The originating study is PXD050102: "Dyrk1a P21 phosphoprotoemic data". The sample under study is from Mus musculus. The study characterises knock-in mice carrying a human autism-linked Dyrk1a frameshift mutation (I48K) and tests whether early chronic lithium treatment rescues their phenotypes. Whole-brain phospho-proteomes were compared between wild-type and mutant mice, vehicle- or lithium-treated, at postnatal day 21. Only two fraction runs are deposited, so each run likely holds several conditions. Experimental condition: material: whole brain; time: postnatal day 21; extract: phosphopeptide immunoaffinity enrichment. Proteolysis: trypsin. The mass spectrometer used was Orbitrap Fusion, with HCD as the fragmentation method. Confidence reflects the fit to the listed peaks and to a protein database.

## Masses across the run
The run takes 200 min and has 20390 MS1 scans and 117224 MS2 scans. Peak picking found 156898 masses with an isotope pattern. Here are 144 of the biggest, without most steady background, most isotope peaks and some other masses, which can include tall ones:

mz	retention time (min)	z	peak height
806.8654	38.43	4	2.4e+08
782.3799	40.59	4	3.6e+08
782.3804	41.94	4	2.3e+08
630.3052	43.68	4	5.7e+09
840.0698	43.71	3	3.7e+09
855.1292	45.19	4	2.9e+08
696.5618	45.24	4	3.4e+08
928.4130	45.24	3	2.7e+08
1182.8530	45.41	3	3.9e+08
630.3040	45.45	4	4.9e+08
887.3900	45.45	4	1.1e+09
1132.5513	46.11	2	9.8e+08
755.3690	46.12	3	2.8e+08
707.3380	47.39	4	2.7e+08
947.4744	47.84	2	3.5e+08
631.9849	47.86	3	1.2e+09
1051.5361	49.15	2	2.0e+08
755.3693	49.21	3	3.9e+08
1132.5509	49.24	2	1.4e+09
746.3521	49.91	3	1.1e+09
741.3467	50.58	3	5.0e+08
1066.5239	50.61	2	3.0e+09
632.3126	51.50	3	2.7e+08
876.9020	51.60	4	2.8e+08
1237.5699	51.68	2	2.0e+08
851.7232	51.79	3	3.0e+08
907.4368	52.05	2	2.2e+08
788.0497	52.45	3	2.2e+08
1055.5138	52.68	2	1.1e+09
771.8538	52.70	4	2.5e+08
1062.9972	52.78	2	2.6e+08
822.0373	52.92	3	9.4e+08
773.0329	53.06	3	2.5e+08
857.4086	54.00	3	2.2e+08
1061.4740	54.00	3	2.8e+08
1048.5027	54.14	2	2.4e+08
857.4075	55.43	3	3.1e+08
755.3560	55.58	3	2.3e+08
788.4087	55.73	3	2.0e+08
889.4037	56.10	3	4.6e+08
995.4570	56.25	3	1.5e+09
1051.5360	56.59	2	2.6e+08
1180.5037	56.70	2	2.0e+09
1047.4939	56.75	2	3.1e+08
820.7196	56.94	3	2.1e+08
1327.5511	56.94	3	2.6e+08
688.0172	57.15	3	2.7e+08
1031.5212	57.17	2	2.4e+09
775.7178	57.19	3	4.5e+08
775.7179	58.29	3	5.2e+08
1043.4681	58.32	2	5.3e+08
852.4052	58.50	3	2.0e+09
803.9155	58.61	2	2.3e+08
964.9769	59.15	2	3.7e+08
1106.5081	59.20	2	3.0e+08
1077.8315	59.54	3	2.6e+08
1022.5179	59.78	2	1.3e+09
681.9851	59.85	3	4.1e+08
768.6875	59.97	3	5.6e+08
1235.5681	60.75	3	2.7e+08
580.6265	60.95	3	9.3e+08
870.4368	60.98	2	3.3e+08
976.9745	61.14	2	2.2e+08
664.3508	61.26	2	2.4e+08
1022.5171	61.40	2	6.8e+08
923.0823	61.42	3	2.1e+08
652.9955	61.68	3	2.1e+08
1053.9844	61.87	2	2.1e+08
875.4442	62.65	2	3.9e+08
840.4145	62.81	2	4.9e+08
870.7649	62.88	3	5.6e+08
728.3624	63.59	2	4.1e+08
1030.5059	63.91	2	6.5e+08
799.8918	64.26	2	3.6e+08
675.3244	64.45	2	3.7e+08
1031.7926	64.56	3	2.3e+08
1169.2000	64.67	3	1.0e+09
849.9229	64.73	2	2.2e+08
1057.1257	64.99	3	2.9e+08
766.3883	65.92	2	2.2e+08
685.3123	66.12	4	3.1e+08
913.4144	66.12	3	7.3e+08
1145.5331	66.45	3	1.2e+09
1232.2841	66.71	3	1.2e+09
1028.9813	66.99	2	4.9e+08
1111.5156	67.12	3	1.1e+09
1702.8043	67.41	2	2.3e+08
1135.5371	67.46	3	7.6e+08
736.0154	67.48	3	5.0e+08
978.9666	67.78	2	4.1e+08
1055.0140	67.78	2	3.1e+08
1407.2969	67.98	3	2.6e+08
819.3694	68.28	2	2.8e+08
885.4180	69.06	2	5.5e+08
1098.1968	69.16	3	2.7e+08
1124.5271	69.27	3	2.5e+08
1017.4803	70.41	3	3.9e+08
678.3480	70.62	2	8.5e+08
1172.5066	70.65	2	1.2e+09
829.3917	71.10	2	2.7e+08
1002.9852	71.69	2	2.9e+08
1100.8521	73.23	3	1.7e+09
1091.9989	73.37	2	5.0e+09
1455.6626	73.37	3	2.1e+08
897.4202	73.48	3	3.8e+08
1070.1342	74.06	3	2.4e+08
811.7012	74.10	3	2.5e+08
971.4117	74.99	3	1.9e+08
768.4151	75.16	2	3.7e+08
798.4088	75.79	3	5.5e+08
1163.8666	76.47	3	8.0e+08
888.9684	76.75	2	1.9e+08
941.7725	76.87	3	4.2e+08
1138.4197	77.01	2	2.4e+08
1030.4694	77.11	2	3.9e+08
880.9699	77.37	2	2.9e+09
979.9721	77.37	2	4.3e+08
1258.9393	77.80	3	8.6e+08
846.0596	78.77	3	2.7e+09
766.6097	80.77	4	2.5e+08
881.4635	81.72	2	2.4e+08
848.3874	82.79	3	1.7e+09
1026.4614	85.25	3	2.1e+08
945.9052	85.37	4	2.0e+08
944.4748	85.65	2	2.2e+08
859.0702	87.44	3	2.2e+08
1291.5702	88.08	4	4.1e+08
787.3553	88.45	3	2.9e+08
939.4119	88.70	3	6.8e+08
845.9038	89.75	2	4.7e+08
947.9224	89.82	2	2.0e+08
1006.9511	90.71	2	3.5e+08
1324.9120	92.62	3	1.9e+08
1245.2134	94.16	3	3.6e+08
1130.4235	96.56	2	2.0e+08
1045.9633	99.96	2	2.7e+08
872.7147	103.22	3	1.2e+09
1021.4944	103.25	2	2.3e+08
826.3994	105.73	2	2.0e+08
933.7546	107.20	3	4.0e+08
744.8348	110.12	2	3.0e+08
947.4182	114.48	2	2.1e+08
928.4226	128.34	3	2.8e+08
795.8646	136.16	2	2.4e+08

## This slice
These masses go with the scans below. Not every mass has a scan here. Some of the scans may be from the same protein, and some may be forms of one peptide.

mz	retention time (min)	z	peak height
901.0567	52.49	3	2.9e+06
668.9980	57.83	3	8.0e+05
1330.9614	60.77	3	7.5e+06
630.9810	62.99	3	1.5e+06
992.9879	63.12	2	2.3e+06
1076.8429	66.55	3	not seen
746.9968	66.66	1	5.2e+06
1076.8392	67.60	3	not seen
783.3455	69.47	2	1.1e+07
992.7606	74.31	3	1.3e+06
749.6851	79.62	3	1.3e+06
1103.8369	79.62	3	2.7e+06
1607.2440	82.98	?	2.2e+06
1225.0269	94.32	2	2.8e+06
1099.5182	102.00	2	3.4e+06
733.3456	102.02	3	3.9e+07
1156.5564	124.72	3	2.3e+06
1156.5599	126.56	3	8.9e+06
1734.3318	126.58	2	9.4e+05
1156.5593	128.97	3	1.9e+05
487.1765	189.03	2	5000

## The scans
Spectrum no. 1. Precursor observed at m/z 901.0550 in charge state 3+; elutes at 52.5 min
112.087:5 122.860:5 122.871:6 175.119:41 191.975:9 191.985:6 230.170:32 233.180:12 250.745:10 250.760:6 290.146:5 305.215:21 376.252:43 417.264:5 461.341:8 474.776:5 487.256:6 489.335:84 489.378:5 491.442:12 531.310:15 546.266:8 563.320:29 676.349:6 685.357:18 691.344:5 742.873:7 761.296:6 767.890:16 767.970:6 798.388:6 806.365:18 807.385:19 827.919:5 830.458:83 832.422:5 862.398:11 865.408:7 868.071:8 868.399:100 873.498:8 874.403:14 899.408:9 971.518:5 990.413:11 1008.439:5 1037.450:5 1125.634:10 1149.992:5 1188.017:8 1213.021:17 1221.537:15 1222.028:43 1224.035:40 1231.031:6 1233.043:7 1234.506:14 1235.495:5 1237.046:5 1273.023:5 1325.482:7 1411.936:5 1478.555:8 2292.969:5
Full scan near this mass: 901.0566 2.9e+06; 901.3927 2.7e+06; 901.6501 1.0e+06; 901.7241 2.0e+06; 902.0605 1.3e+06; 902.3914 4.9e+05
Candidate sequences:
#1 [+304.2071]-PEC[+57.0215]DS[+79.9663]DEDEDFK[+304.2071]QQDR: 99%
Protein: Septin-5 (Septin5, Q9Z2Q6)
Ions assigned: y1 at 175.12; y2 at 290.15; y4 at 546.27; y6 at 1125.63; y6^2 at 563.32; y8^2 at 685.36; y9^2 at 742.87; y10^2 at 807.39; b2 at 531.31; b3 at 691.34; b4 at 806.37; y8-H2O^2 at 676.35; y10-H2O^2 at 798.39; y12-H3PO4^2 at 899.41; b6-H3PO4 at 990.41; b10-H3PO4 at 1478.56; p-H3PO4^3 at 868.40; immonium R-NH3 at 112.09; whole tag at 305.22

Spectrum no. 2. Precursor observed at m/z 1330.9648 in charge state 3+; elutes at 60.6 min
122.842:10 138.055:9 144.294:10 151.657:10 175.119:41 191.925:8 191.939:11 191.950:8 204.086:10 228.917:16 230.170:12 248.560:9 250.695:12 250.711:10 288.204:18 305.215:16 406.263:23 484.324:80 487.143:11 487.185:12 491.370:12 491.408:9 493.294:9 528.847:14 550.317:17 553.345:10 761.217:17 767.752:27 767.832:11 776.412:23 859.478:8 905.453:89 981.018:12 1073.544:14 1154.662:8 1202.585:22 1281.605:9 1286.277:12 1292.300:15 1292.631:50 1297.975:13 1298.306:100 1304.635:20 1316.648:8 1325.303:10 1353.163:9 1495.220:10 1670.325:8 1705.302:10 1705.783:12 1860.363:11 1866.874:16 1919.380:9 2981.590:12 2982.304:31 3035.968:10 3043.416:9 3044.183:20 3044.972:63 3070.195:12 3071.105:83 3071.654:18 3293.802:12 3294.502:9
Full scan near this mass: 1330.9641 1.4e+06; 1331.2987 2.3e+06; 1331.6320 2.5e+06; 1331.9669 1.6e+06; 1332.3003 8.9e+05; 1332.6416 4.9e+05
Candidate sequences:
#1 [+304.2071]-TSGPEEPAENQEETENEETSTNEAK[+304.2071]S[+79.9663]PVLR: 99%
Protein: Endoplasmic reticulum junction formation protein lunapark (Lnpk, Q7TQ95)
Ions assigned: y1 at 175.12; y2 at 288.20; y4 at 484.32; y7 at 1154.66; b1 at 406.26; b2 at 493.29; b3 at 550.32; b5 at 776.41; b6 at 905.45; b8 at 1073.54; b9 at 1202.59; y5-H3PO4 at 553.35; y7-H3PO4^2 at 528.85; y13-H3PO4^2 at 859.48; y15-H3PO4^2 at 981.02; b26-H3PO4^2 at 1705.30; p-H3PO4^3 at 1298.31; whole tag at 305.22

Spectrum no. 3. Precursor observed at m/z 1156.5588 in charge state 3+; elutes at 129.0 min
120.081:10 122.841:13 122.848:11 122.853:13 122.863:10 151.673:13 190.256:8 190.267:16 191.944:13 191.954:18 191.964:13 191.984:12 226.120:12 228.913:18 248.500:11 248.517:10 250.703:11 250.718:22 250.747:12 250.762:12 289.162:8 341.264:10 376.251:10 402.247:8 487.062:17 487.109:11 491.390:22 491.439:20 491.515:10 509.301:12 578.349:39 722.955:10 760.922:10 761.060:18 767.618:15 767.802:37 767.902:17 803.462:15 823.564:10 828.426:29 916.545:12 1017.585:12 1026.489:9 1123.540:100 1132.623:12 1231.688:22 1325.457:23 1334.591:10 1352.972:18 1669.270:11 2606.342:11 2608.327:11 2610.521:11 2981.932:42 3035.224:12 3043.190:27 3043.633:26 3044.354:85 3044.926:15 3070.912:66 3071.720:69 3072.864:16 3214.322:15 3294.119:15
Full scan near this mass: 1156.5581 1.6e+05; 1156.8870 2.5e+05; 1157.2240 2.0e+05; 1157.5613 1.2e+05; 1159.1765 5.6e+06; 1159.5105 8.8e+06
Candidate sequences:
#1 [+304.2071]-ATTPQLTDVSEDLDQQSLPS[+79.9663]EPEEALNR: 90%
Protein: Reticulophagy regulator 2 (Retreg2, Q6NS82)
Ions assigned: y2 at 289.16; y3 at 402.25; y7 at 828.43; y11 at 1334.59; b1 at 376.25; b3 at 578.35; b5 at 803.46; b6 at 916.55; b7 at 1017.59; b8 at 1132.62; b9 at 1231.69; y9-H3PO4 at 1026.49; y10-H3PO4 at 1123.54

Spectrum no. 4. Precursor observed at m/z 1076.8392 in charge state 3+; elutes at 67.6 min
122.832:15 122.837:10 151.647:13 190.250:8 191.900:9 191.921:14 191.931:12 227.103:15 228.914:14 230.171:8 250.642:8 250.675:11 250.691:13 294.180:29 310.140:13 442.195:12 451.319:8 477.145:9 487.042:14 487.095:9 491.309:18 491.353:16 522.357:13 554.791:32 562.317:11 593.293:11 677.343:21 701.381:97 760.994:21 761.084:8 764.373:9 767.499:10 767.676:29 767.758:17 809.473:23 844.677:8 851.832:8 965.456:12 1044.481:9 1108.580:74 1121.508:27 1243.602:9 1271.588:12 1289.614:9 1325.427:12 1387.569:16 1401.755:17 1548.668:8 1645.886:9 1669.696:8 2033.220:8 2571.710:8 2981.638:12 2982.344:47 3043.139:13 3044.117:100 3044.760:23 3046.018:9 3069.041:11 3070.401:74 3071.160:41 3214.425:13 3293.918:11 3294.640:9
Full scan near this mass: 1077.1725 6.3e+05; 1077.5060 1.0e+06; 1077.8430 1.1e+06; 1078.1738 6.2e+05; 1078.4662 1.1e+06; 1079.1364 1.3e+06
Candidate sequences:
#1 [+304.2071]-QENSSNSS[+79.9663]PAPETNPPVPSDGTEAK[+304.2071]: 30%
#2 [+304.2071]-QENS[+79.9663]SNSSPAPETNPPVPSDGTEAK[+304.2071]: 20%
#3 [+304.2071]-QENSS[+79.9663]NSSPAPETNPPVPSDGTEAK[+304.2071]: 15%
#4 [+304.2071]-QENSSNS[+79.9663]SPAPETNPPVPSDGTEAK[+304.2071]: 15%
#5 something unlisted: 20%
The fragments leave the site open.
Protein: B-cell CLL/lymphoma 7 protein family member A (Bcl7a, Q9CXE2), if the peptide is right
Ions assigned (top candidate): y1 at 451.32; y2 at 522.36; y5 at 809.47; y8 at 1108.58; y8^2 at 554.79; y11 at 1401.76; y11^2 at 701.38; b2 at 562.32; internal PPV at 294.18; internal PETN at 442.20; internal PPVPSD at 593.29

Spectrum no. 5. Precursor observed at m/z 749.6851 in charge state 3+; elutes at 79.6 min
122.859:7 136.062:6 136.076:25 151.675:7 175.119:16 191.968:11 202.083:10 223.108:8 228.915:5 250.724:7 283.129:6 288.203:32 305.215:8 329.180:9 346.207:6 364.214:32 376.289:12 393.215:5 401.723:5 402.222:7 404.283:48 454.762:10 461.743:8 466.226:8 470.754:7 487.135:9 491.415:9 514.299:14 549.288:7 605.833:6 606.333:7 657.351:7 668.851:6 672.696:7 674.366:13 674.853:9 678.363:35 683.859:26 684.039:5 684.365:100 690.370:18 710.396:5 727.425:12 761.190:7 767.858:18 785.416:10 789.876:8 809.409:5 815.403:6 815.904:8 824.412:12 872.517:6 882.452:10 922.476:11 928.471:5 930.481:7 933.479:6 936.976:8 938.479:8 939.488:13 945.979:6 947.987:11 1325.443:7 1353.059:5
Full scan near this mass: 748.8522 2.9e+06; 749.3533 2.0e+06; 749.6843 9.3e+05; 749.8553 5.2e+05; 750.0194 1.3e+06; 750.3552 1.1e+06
Candidate sequences:
#1 [+304.2071]-VPS[+79.9663]DSS[+79.9663]LGTPDGRPELR: 50%
#2 [+304.2071]-VPS[+79.9663]DS[+79.9663]SLGTPDGRPELR: 45%
The fragments leave the site open.
Protein: Cdc42-interacting protein 4 (Trip10, Q8CJ53)
Ions assigned (top candidate): y1 at 175.12; y2 at 288.20; y4 at 514.30; y6 at 727.43; y6^2 at 364.21; y10^2 at 549.29; y11^2 at 605.83; b1 at 404.28; y6-NH3 at 710.40; y8-NH3 at 922.48; y8-NH3^2 at 461.74; y13-H3PO4^2 at 683.86; a1 at 376.29; whole tag at 305.22; y11^2 isotope at 606.33

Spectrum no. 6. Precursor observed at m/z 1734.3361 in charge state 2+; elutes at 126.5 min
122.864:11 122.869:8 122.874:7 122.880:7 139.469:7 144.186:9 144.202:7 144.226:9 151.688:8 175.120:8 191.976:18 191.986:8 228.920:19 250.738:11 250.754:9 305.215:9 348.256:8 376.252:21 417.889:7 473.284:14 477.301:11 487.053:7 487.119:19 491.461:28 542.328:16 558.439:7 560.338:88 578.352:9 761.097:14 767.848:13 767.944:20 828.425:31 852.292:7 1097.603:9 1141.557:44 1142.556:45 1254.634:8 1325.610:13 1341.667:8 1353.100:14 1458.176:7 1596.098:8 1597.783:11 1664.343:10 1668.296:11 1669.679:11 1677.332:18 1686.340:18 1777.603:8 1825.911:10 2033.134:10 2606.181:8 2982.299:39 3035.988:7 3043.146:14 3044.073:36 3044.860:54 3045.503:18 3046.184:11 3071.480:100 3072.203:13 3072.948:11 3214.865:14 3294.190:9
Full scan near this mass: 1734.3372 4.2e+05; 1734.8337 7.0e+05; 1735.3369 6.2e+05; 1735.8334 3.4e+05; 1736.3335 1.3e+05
The same neutral mass as scan 3, at another charge, but 3 min earlier. A modification may sit on another residue here, which would move the fragments between the two sites. Shared peaks include scan 3's b1, b3 and y7.
Candidate sequences:
#1 [+304.2071]-ATTPQLT[+79.9663]DVSEDLDQQSLPSEPEEALNR: 60%
#2 [+304.2071]-ATT[+79.9663]PQLTDVSEDLDQQSLPSEPEEALNR: 15%
#3 [+304.2071]-ATTPQLTDVS[+79.9663]EDLDQQSLPSEPEEALNR: 15%
The fragments leave the site open.
Protein: Reticulophagy regulator 2 (Retreg2, Q6NS82)
Ions assigned (top candidate): y1 at 175.12; y4 at 473.28; y7 at 828.43; y10 at 1141.56; y11 at 1254.63; y12 at 1341.67; y14 at 1597.78; y16 at 1825.91; b1 at 376.25; b2 at 477.30; b3 at 578.35; b3-H2O at 560.34; a1 at 348.26; whole tag at 305.22; y10 isotope at 1142.56

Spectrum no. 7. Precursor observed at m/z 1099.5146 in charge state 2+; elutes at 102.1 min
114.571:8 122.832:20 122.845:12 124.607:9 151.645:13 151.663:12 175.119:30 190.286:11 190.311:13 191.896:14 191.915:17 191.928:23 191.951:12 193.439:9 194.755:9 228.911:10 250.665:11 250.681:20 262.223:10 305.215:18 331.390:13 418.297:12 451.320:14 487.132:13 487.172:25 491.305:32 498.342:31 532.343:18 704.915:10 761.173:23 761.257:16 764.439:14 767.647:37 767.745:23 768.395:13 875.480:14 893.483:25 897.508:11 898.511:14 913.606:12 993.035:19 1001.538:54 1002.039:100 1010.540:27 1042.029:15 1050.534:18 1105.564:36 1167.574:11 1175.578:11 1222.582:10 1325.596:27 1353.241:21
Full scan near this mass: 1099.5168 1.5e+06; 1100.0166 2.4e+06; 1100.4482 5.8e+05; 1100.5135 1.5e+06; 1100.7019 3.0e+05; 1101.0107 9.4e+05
Candidate sequences:
#1 [+304.2071]-LNINS[+79.9663]S[+79.9663]PDEHEPLLR: 99%
Protein: Bone morphogenetic protein receptor type-2 (Bmpr2, O35607)
Ions assigned: y1 at 175.12; y4 at 498.34; y6 at 764.44; y7 at 893.48; y9 at 1105.56; b1 at 418.30; b2 at 532.34; y7-H2O at 875.48; p-H3PO4^2 at 1050.53; whole tag at 305.22

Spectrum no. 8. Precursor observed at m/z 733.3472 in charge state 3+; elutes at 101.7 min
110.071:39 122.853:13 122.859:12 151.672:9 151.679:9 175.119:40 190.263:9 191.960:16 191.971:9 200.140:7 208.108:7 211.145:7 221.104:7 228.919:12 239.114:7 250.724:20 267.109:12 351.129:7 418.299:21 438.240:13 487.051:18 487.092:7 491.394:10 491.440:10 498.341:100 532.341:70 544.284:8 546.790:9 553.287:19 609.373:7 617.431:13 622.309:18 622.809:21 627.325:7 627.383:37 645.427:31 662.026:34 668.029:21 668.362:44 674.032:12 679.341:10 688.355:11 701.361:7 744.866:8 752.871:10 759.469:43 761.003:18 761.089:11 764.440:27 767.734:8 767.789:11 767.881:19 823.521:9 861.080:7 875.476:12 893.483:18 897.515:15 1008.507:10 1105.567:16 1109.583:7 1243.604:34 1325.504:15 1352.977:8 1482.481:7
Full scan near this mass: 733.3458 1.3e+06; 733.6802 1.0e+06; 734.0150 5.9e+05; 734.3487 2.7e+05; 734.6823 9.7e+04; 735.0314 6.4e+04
Same neutral mass as scan 7, in a different charge state and at about the same time. Shared peaks include scan 7's b1, b2, y1, y4, y6, y7 and y9.
Candidate sequences:
#1 [+304.2071]-LNINS[+79.9663]S[+79.9663]PDEHEPLLR: 99%
Protein: Bone morphogenetic protein receptor type-2 (Bmpr2, O35607)
Ions assigned: y1 at 175.12; y4 at 498.34; y5 at 627.38; y6 at 764.44; y7 at 893.48; y8 at 1008.51; y9 at 1105.57; y9^2 at 553.29; b1 at 418.30; b2 at 532.34; b3 at 645.43; b4 at 759.47; y5-H2O at 609.37; y7-H2O at 875.48; y7-H2O^2 at 438.24; y9-H2O^2 at 544.28; a3 at 617.43; internal PL at 211.15; internal EH-CO at 239.11; internal EH at 267.11; immonium H at 110.07

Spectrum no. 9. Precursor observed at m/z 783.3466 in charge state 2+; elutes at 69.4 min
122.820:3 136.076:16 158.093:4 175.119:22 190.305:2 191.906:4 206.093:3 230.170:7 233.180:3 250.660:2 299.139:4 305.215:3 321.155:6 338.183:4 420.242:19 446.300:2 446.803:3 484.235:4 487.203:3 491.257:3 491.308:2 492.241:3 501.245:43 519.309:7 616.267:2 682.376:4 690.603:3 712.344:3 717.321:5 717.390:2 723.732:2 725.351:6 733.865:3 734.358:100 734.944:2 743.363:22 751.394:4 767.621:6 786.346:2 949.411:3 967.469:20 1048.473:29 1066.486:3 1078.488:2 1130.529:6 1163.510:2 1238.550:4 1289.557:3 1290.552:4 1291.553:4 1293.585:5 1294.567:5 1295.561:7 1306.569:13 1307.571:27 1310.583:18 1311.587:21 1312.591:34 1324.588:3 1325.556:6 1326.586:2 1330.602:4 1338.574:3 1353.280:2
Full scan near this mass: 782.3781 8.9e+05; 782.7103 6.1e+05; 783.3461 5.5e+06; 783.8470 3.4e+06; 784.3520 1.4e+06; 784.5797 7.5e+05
Candidate sequences:
#1 [+304.2071]-DVYS[+79.9663]TDYYR: 98%
Protein: BDNF/NT-3 growth factors receptor (Ntrk2, P15209) (or a close relative)
Ions assigned: y1 at 175.12; y2 at 338.18; y3 at 501.25; y4 at 616.27; y5 at 717.32; b1 at 420.24; b2 at 519.31; b3 at 682.38; y1-NH3 at 158.09; y2-NH3 at 321.16; y6-H3PO4 at 786.35; y7-H3PO4 at 949.41; y8-H3PO4 at 1048.47; b4-H3PO4 at 751.39; b6-H3PO4 at 967.47; b7-H3PO4 at 1130.53; b8-H3PO4 at 1293.59; p-H3PO4^2 at 734.36; immonium Y at 136.08; whole tag at 305.22

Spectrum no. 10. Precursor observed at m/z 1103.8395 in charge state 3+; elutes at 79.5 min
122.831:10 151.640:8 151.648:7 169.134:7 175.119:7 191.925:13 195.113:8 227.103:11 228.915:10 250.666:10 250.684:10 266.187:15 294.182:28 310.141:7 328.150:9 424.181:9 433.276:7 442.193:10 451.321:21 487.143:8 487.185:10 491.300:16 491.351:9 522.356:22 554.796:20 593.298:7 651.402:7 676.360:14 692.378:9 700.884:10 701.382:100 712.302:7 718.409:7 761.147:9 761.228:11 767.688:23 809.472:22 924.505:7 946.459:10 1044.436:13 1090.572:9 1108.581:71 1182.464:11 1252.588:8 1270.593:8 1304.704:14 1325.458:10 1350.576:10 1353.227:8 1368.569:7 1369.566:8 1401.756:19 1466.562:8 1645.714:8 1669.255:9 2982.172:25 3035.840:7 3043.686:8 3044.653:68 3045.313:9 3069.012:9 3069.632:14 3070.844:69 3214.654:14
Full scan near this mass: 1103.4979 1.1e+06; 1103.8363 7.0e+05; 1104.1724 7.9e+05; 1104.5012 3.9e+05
Candidate sequences:
#1 [+304.2071]-QENS[+79.9663]SNSS[+79.9663]PAPETNPPVPSDGTEAK[+304.2071] as its M+1 isotope: 45%
#2 [+304.2071]-QENSS[+79.9663]NSS[+79.9663]PAPETNPPVPSDGTEAK[+304.2071] as its M+1 isotope: 25%
#3 [+304.2071]-QENS[+79.9663]SNS[+79.9663]SPAPETNPPVPSDGTEAK[+304.2071] as its M+1 isotope: 15%
#4 [+304.2071]-QENSS[+79.9663]NS[+79.9663]SPAPETNPPVPSDGTEAK[+304.2071] as its M+1 isotope: 5%
The fragments leave the site open.
Protein: B-cell CLL/lymphoma 7 protein family member A (Bcl7a, Q9CXE2)
Ions assigned (top candidate): y1 at 451.32; y2 at 522.36; y3 at 651.40; y5 at 809.47; y6 at 924.51; y8 at 1108.58; y8^2 at 554.80; y10 at 1304.70; y11 at 1401.76; y11^2 at 701.38; b1 at 433.28; b3 at 676.36; b6 at 1044.44; b10 at 1466.56; y8-H2O at 1090.57; y11-H2O^2 at 692.38; b6-H3PO4 at 946.46; b10-H3PO4 at 1368.57; internal PPV at 294.18; internal PET-H2O at 310.14; internal PET at 328.15; internal PETN at 442.19; internal PPVPSD at 593.30; b10-H3PO4 isotope at 1369.57

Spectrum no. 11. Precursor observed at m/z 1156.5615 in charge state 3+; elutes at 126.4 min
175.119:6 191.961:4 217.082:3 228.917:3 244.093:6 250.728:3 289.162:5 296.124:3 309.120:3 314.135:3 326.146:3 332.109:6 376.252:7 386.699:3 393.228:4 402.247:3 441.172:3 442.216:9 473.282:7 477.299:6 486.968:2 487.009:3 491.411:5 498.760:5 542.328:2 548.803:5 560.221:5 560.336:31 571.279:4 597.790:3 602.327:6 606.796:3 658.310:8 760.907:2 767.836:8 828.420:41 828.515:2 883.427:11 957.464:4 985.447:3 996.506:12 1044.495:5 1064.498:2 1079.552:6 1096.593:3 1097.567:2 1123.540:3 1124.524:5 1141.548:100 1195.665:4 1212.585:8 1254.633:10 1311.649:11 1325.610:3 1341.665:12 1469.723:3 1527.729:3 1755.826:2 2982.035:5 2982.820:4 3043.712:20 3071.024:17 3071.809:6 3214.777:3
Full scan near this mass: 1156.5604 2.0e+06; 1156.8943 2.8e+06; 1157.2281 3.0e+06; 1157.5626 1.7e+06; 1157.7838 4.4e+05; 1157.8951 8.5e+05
Same precursor as scan 3, but 3 min earlier. A modification may sit on another residue here, which would move the fragments between the two sites. The peaks in common include scan 3's b1, y2, y3 and y7.
Candidate sequences:
#1 [+304.2071]-ATT[+79.9663]PQLTDVSEDLDQQSLPSEPEEALNR: 98%
Protein: Reticulophagy regulator 2 (Retreg2, Q6NS82)
Ions assigned: y1 at 175.12; y2 at 289.16; y3 at 402.25; y4 at 473.28; y5 at 602.33; y7 at 828.42; y8 at 957.46; y9 at 1044.50; y10 at 1141.55; y10^2 at 571.28; y11 at 1254.63; y12 at 1341.67; y13 at 1469.72; b1 at 376.25; b2 at 477.30; b3 at 658.31; b5 at 883.43; b6 at 996.51; b7 at 1097.57; b8 at 1212.59; b9 at 1311.65; b11 at 1527.73; b13 at 1755.83; y10-H2O at 1123.54; y10-NH3 at 1124.52; b3-H3PO4 at 560.34; b7-H2O at 1079.55; internal TD at 217.08; internal DQ at 244.09; internal PSE-H2O at 296.12; internal PSE at 314.14; internal SED at 332.11

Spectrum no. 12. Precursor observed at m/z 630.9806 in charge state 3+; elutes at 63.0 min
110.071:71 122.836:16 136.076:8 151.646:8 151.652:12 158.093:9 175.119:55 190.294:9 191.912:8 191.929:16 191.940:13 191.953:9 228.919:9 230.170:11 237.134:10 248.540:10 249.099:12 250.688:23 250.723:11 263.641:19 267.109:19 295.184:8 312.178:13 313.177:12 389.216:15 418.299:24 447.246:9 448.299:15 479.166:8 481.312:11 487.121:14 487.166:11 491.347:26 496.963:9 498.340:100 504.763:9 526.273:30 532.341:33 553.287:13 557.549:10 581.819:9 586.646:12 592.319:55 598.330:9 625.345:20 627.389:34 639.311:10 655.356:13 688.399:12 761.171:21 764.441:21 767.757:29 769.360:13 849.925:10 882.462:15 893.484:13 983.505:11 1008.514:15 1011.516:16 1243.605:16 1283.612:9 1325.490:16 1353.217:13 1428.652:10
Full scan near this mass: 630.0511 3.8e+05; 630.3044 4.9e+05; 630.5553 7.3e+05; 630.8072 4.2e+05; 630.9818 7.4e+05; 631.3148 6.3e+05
Against scan 7, the neutral mass is about 307.09 Da lighter. The peaks in common include that scan's b1, b2, y1, y4, y6 and y7.
Candidate sequences:
#1 [+304.2071]-INSS[+79.9663]PDEHEPLLR: 75%
#2 [+304.2071]-INS[+79.9663]SPDEHEPLLR: 25%
The fragments leave the site open.
Protein: Bone morphogenetic protein receptor type-2 (Bmpr2, O35607)
Ions assigned (top candidate): y1 at 175.12; y4 at 498.34; y5 at 627.39; y6 at 764.44; y7 at 893.48; y7^2 at 447.25; y8 at 1008.51; y8^2 at 504.76; y9^2 at 553.29; b1 at 418.30; b2 at 532.34; y1-NH3 at 158.09; y4-NH3 at 481.31; b4-H3PO4 at 688.40; immonium H at 110.07

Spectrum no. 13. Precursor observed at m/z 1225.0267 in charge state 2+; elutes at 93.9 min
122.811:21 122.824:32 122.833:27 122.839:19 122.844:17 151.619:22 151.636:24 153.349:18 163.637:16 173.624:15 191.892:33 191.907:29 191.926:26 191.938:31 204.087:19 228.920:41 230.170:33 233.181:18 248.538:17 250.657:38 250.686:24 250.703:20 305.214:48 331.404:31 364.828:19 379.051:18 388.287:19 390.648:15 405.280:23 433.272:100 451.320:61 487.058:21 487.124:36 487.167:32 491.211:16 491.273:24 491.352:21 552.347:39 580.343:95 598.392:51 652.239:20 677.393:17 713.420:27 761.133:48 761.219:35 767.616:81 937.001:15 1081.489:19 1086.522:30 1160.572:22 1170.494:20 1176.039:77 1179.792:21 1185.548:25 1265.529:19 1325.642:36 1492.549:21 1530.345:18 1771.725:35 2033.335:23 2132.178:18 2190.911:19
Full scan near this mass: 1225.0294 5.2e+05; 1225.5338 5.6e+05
Candidate sequences:
#1 [+304.2071]-QFPEC[+57.0215]DS[+79.9663]DEDEDFK[+304.2071]: 99%
Protein: Septin-5 (Septin5, Q9Z2Q6)
Ions assigned: y1 at 451.32; y2 at 598.39; y3 at 713.42; y6 at 1086.52; b1 at 433.27; b2 at 580.34; b3 at 677.39; b6 at 1081.49; b9 at 1492.55; y12-H3PO4 at 1771.73; b8-H3PO4 at 1265.53; a1 at 405.28; a2 at 552.35; p-H3PO4^2 at 1176.04; whole tag at 305.21

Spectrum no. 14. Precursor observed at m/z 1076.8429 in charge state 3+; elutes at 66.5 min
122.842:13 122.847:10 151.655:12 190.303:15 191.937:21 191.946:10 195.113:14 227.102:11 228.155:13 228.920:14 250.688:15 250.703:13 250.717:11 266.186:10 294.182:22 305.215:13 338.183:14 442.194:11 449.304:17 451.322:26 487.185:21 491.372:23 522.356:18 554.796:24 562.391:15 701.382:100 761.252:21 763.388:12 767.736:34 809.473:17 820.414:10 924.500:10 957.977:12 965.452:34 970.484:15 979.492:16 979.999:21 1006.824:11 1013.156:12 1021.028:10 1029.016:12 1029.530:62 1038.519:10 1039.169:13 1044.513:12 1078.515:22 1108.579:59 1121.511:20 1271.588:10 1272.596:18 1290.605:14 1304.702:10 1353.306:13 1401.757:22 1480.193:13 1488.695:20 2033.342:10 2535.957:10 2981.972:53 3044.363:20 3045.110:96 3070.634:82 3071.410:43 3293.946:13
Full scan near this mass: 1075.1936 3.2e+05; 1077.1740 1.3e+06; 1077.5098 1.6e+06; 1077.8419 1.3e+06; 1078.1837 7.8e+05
Candidate sequences:
#1 [+304.2071]-QENSSNSS[+79.9663]PAPETNPPVPSDGTEAK[+304.2071]: 40%
#2 [+304.2071]-QENSS[+79.9663]NSSPAPETNPPVPSDGTEAK[+304.2071]: 30%
#3 [+304.2071]-QENSSNS[+79.9663]SPAPETNPPVPSDGTEAK[+304.2071]: 15%
#4 something unlisted: 15%
The fragments leave the site open.
Protein: B-cell CLL/lymphoma 7 protein family member A (Bcl7a, Q9CXE2)
Ions assigned (top candidate): y1 at 451.32; y2 at 522.36; y5 at 809.47; y6 at 924.50; y8 at 1108.58; y8^2 at 554.80; y10 at 1304.70; y11 at 1401.76; y11^2 at 701.38; b4 at 763.39; internal PPV at 294.18; internal PETN at 442.19; whole tag at 305.22

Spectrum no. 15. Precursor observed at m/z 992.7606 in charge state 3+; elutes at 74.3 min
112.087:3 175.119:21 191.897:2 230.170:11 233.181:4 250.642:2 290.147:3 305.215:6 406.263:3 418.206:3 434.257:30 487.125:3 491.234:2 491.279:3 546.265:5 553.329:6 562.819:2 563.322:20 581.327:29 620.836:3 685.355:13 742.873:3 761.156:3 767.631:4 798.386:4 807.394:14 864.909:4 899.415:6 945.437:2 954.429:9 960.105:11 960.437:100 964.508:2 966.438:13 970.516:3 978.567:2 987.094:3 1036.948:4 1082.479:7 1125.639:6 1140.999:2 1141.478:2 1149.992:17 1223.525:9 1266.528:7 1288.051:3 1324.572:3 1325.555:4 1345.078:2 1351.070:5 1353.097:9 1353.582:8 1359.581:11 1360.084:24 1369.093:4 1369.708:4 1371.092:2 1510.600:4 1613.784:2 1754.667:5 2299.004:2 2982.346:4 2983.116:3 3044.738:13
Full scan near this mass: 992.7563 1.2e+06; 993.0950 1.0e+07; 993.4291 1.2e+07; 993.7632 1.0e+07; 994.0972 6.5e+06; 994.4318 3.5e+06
Relative to scan 1, this peptide measures about 275.12 Da heavier. Shared peaks include scan 1's y1, y2, y4, y6, y6^2, y8^2, y9^2 and y10^2.
Candidate sequences:
#1 [+304.2071]-QFPEC[+57.0215]DS[+79.9663]DEDEDFK[+304.2071]QQDR: 99%
Protein: Septin-5 (Septin5, Q9Z2Q6)
Ions assigned: y1 at 175.12; y2 at 290.15; y3 at 418.21; y4 at 546.27; y5 at 978.57; y6 at 1125.64; y6^2 at 563.32; y7^2 at 620.84; y8 at 1369.71; y8^2 at 685.36; y9^2 at 742.87; y10 at 1613.78; y10^2 at 807.39; y11^2 at 864.91; y10-H2O^2 at 798.39; y12-H3PO4^2 at 899.42; y14-H3PO4^2 at 1036.95; y16-H3PO4^2 at 1149.99; y17-H3PO4^2 at 1223.53; p-H3PO4^3 at 960.11; p-NH3^3 at 987.09; immonium R-NH3 at 112.09; whole tag at 305.22

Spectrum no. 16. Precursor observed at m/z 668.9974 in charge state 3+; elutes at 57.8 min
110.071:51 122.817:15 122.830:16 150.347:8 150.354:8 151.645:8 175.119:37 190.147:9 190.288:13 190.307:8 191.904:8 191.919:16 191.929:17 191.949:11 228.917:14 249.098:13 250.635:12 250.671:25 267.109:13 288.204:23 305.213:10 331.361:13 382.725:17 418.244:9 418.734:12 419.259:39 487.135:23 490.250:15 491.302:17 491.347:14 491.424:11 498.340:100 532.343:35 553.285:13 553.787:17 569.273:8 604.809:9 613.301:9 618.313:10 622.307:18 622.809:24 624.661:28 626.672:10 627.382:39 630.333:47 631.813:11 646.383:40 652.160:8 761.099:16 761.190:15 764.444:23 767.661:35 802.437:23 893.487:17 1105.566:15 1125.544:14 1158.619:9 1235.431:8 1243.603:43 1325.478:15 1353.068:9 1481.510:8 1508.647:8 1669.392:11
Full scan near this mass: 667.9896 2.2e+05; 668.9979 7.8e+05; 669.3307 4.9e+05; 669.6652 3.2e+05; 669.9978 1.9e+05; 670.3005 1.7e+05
Compared with scan 7, the neutral mass is about 193.04 Da lighter. Shared peaks include scan 7's y1, y4, y6, y7 and y9.
Candidate sequences:
#1 [+304.2071]-NINSS[+79.9663]PDEHEPLLR: 85%
#2 [+304.2071]-NINS[+79.9663]SPDEHEPLLR: 15%
The fragments leave the site open.
Protein: Bone morphogenetic protein receptor type-2 (Bmpr2, O35607)
Ions assigned (top candidate): y1 at 175.12; y2 at 288.20; y4 at 498.34; y5 at 627.38; y6 at 764.44; y6^2 at 382.73; y7 at 893.49; y9 at 1105.57; y9^2 at 553.29; b1 at 419.26; b2 at 532.34; b3 at 646.38; b5-H3PO4 at 802.44; immonium H at 110.07; whole tag at 305.21; y9^2 isotope at 553.79

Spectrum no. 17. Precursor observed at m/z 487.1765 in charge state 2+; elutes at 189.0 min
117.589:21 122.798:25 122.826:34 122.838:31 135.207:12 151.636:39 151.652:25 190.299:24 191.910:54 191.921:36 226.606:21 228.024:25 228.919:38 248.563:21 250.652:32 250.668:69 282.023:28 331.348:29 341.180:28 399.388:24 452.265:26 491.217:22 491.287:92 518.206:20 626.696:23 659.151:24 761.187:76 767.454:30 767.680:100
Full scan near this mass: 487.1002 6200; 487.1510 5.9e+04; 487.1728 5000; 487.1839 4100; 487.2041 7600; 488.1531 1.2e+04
Candidate sequences: not identified

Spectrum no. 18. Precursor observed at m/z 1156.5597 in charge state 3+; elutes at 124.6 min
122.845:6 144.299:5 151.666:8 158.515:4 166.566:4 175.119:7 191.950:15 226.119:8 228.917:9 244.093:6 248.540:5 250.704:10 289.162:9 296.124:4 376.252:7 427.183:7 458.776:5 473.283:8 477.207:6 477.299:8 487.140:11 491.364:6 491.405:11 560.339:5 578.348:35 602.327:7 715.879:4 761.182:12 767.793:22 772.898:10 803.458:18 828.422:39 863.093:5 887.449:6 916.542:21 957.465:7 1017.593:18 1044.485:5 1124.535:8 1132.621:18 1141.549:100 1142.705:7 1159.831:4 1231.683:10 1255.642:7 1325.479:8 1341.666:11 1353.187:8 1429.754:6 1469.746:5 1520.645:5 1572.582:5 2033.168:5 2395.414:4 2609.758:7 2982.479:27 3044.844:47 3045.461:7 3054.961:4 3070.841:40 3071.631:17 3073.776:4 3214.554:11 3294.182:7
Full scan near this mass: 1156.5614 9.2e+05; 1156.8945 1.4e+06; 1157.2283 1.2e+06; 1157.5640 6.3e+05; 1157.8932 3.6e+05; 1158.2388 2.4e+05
Same precursor as scan 3, but 4 min earlier. A modification may sit on another residue here, which would move the fragments between the two sites. Shared peaks include that scan's b3, b5, b6, b7, b8, b9, y2 and y7.
Candidate sequences:
#1 [+304.2071]-ATTPQLTDVS[+79.9663]EDLDQQSLPSEPEEALNR: 99%
Protein: Reticulophagy regulator 2 (Retreg2, Q6NS82)
Ions assigned: y1 at 175.12; y2 at 289.16; y4 at 473.28; y5 at 602.33; y7 at 828.42; y8 at 957.47; y10 at 1141.55; y12 at 1341.67; b1 at 376.25; b2 at 477.30; b3 at 578.35; b5 at 803.46; b6 at 916.54; b7 at 1017.59; b8 at 1132.62; b9 at 1231.68; b3-H2O at 560.34; b11-H3PO4 at 1429.75; internal PQ at 226.12; internal DQ at 244.09; internal PEEA at 427.18

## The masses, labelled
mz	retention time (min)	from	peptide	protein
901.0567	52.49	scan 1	[+304.2071]-PEC[+57.0215]DS[+79.9663]DEDEDFK[+304.2071]QQDR	Septin5
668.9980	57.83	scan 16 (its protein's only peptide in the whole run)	[+304.2071]-NINSS[+79.9663]PDEHEPLLR (site uncertain)	Bmpr2 (rests on one peptide)
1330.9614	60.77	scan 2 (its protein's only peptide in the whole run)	[+304.2071]-TSGPEEPAENQEETENEETSTNEAK[+304.2071]S[+79.9663]PVLR	Lnpk (rests on one peptide)
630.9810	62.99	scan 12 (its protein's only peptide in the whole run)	[+304.2071]-INSS[+79.9663]PDEHEPLLR (site uncertain)	Bmpr2 (rests on one peptide)
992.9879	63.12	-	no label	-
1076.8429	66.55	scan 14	[+304.2071]-QENSSNSS[+79.9663]PAPETNPPVPSDGTEAK[+304.2071] (site uncertain)	Bcl7a
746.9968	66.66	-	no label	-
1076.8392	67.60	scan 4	[+304.2071]-QENSSNSS[+79.9663]PAPETNPPVPSDGTEAK[+304.2071] (only a guess)	Bcl7a, if the peptide is right
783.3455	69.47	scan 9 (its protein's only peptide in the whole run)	[+304.2071]-DVYS[+79.9663]TDYYR	Ntrk2 (or a close relative) (rests on one peptide)
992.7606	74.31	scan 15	[+304.2071]-QFPEC[+57.0215]DS[+79.9663]DEDEDFK[+304.2071]QQDR	Septin5
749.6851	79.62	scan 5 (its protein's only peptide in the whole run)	[+304.2071]-VPS[+79.9663]DSS[+79.9663]LGTPDGRPELR (site uncertain)	Trip10 (rests on one peptide)
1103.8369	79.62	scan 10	[+304.2071]-QENS[+79.9663]SNSS[+79.9663]PAPETNPPVPSDGTEAK[+304.2071] as its M+1 isotope (site uncertain)	Bcl7a
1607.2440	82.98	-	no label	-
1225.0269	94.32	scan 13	[+304.2071]-QFPEC[+57.0215]DS[+79.9663]DEDEDFK[+304.2071]	Septin5
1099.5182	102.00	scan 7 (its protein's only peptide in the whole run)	[+304.2071]-LNINS[+79.9663]S[+79.9663]PDEHEPLLR	Bmpr2 (rests on one peptide)
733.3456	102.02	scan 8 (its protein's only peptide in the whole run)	[+304.2071]-LNINS[+79.9663]S[+79.9663]PDEHEPLLR	Bmpr2 (rests on one peptide)
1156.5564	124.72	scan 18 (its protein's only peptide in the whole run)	[+304.2071]-ATTPQLTDVS[+79.9663]EDLDQQSLPSEPEEALNR	Retreg2 (rests on one peptide)
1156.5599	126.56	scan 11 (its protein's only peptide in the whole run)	[+304.2071]-ATT[+79.9663]PQLTDVSEDLDQQSLPSEPEEALNR	Retreg2 (rests on one peptide)
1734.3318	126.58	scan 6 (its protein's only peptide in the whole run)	[+304.2071]-ATTPQLT[+79.9663]DVSEDLDQQSLPSEPEEALNR (site uncertain)	Retreg2 (rests on one peptide)
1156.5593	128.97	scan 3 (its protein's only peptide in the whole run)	[+304.2071]-ATTPQLTDVSEDLDQQSLPS[+79.9663]EPEEALNR	Retreg2 (rests on one peptide)
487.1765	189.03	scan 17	no label	-

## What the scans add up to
- Scans 1, 13 and 15: 3 peptides of Septin-5 (Septin5, Q9Z2Q6). These scans cover residues 219-236 of its 369 residues.
- Scans 7, 8, 12 and 16: 3 peptides of Bone morphogenetic protein receptor type-2 (Bmpr2, O35607). These scans cover residues 858-872 of its 1038 residues.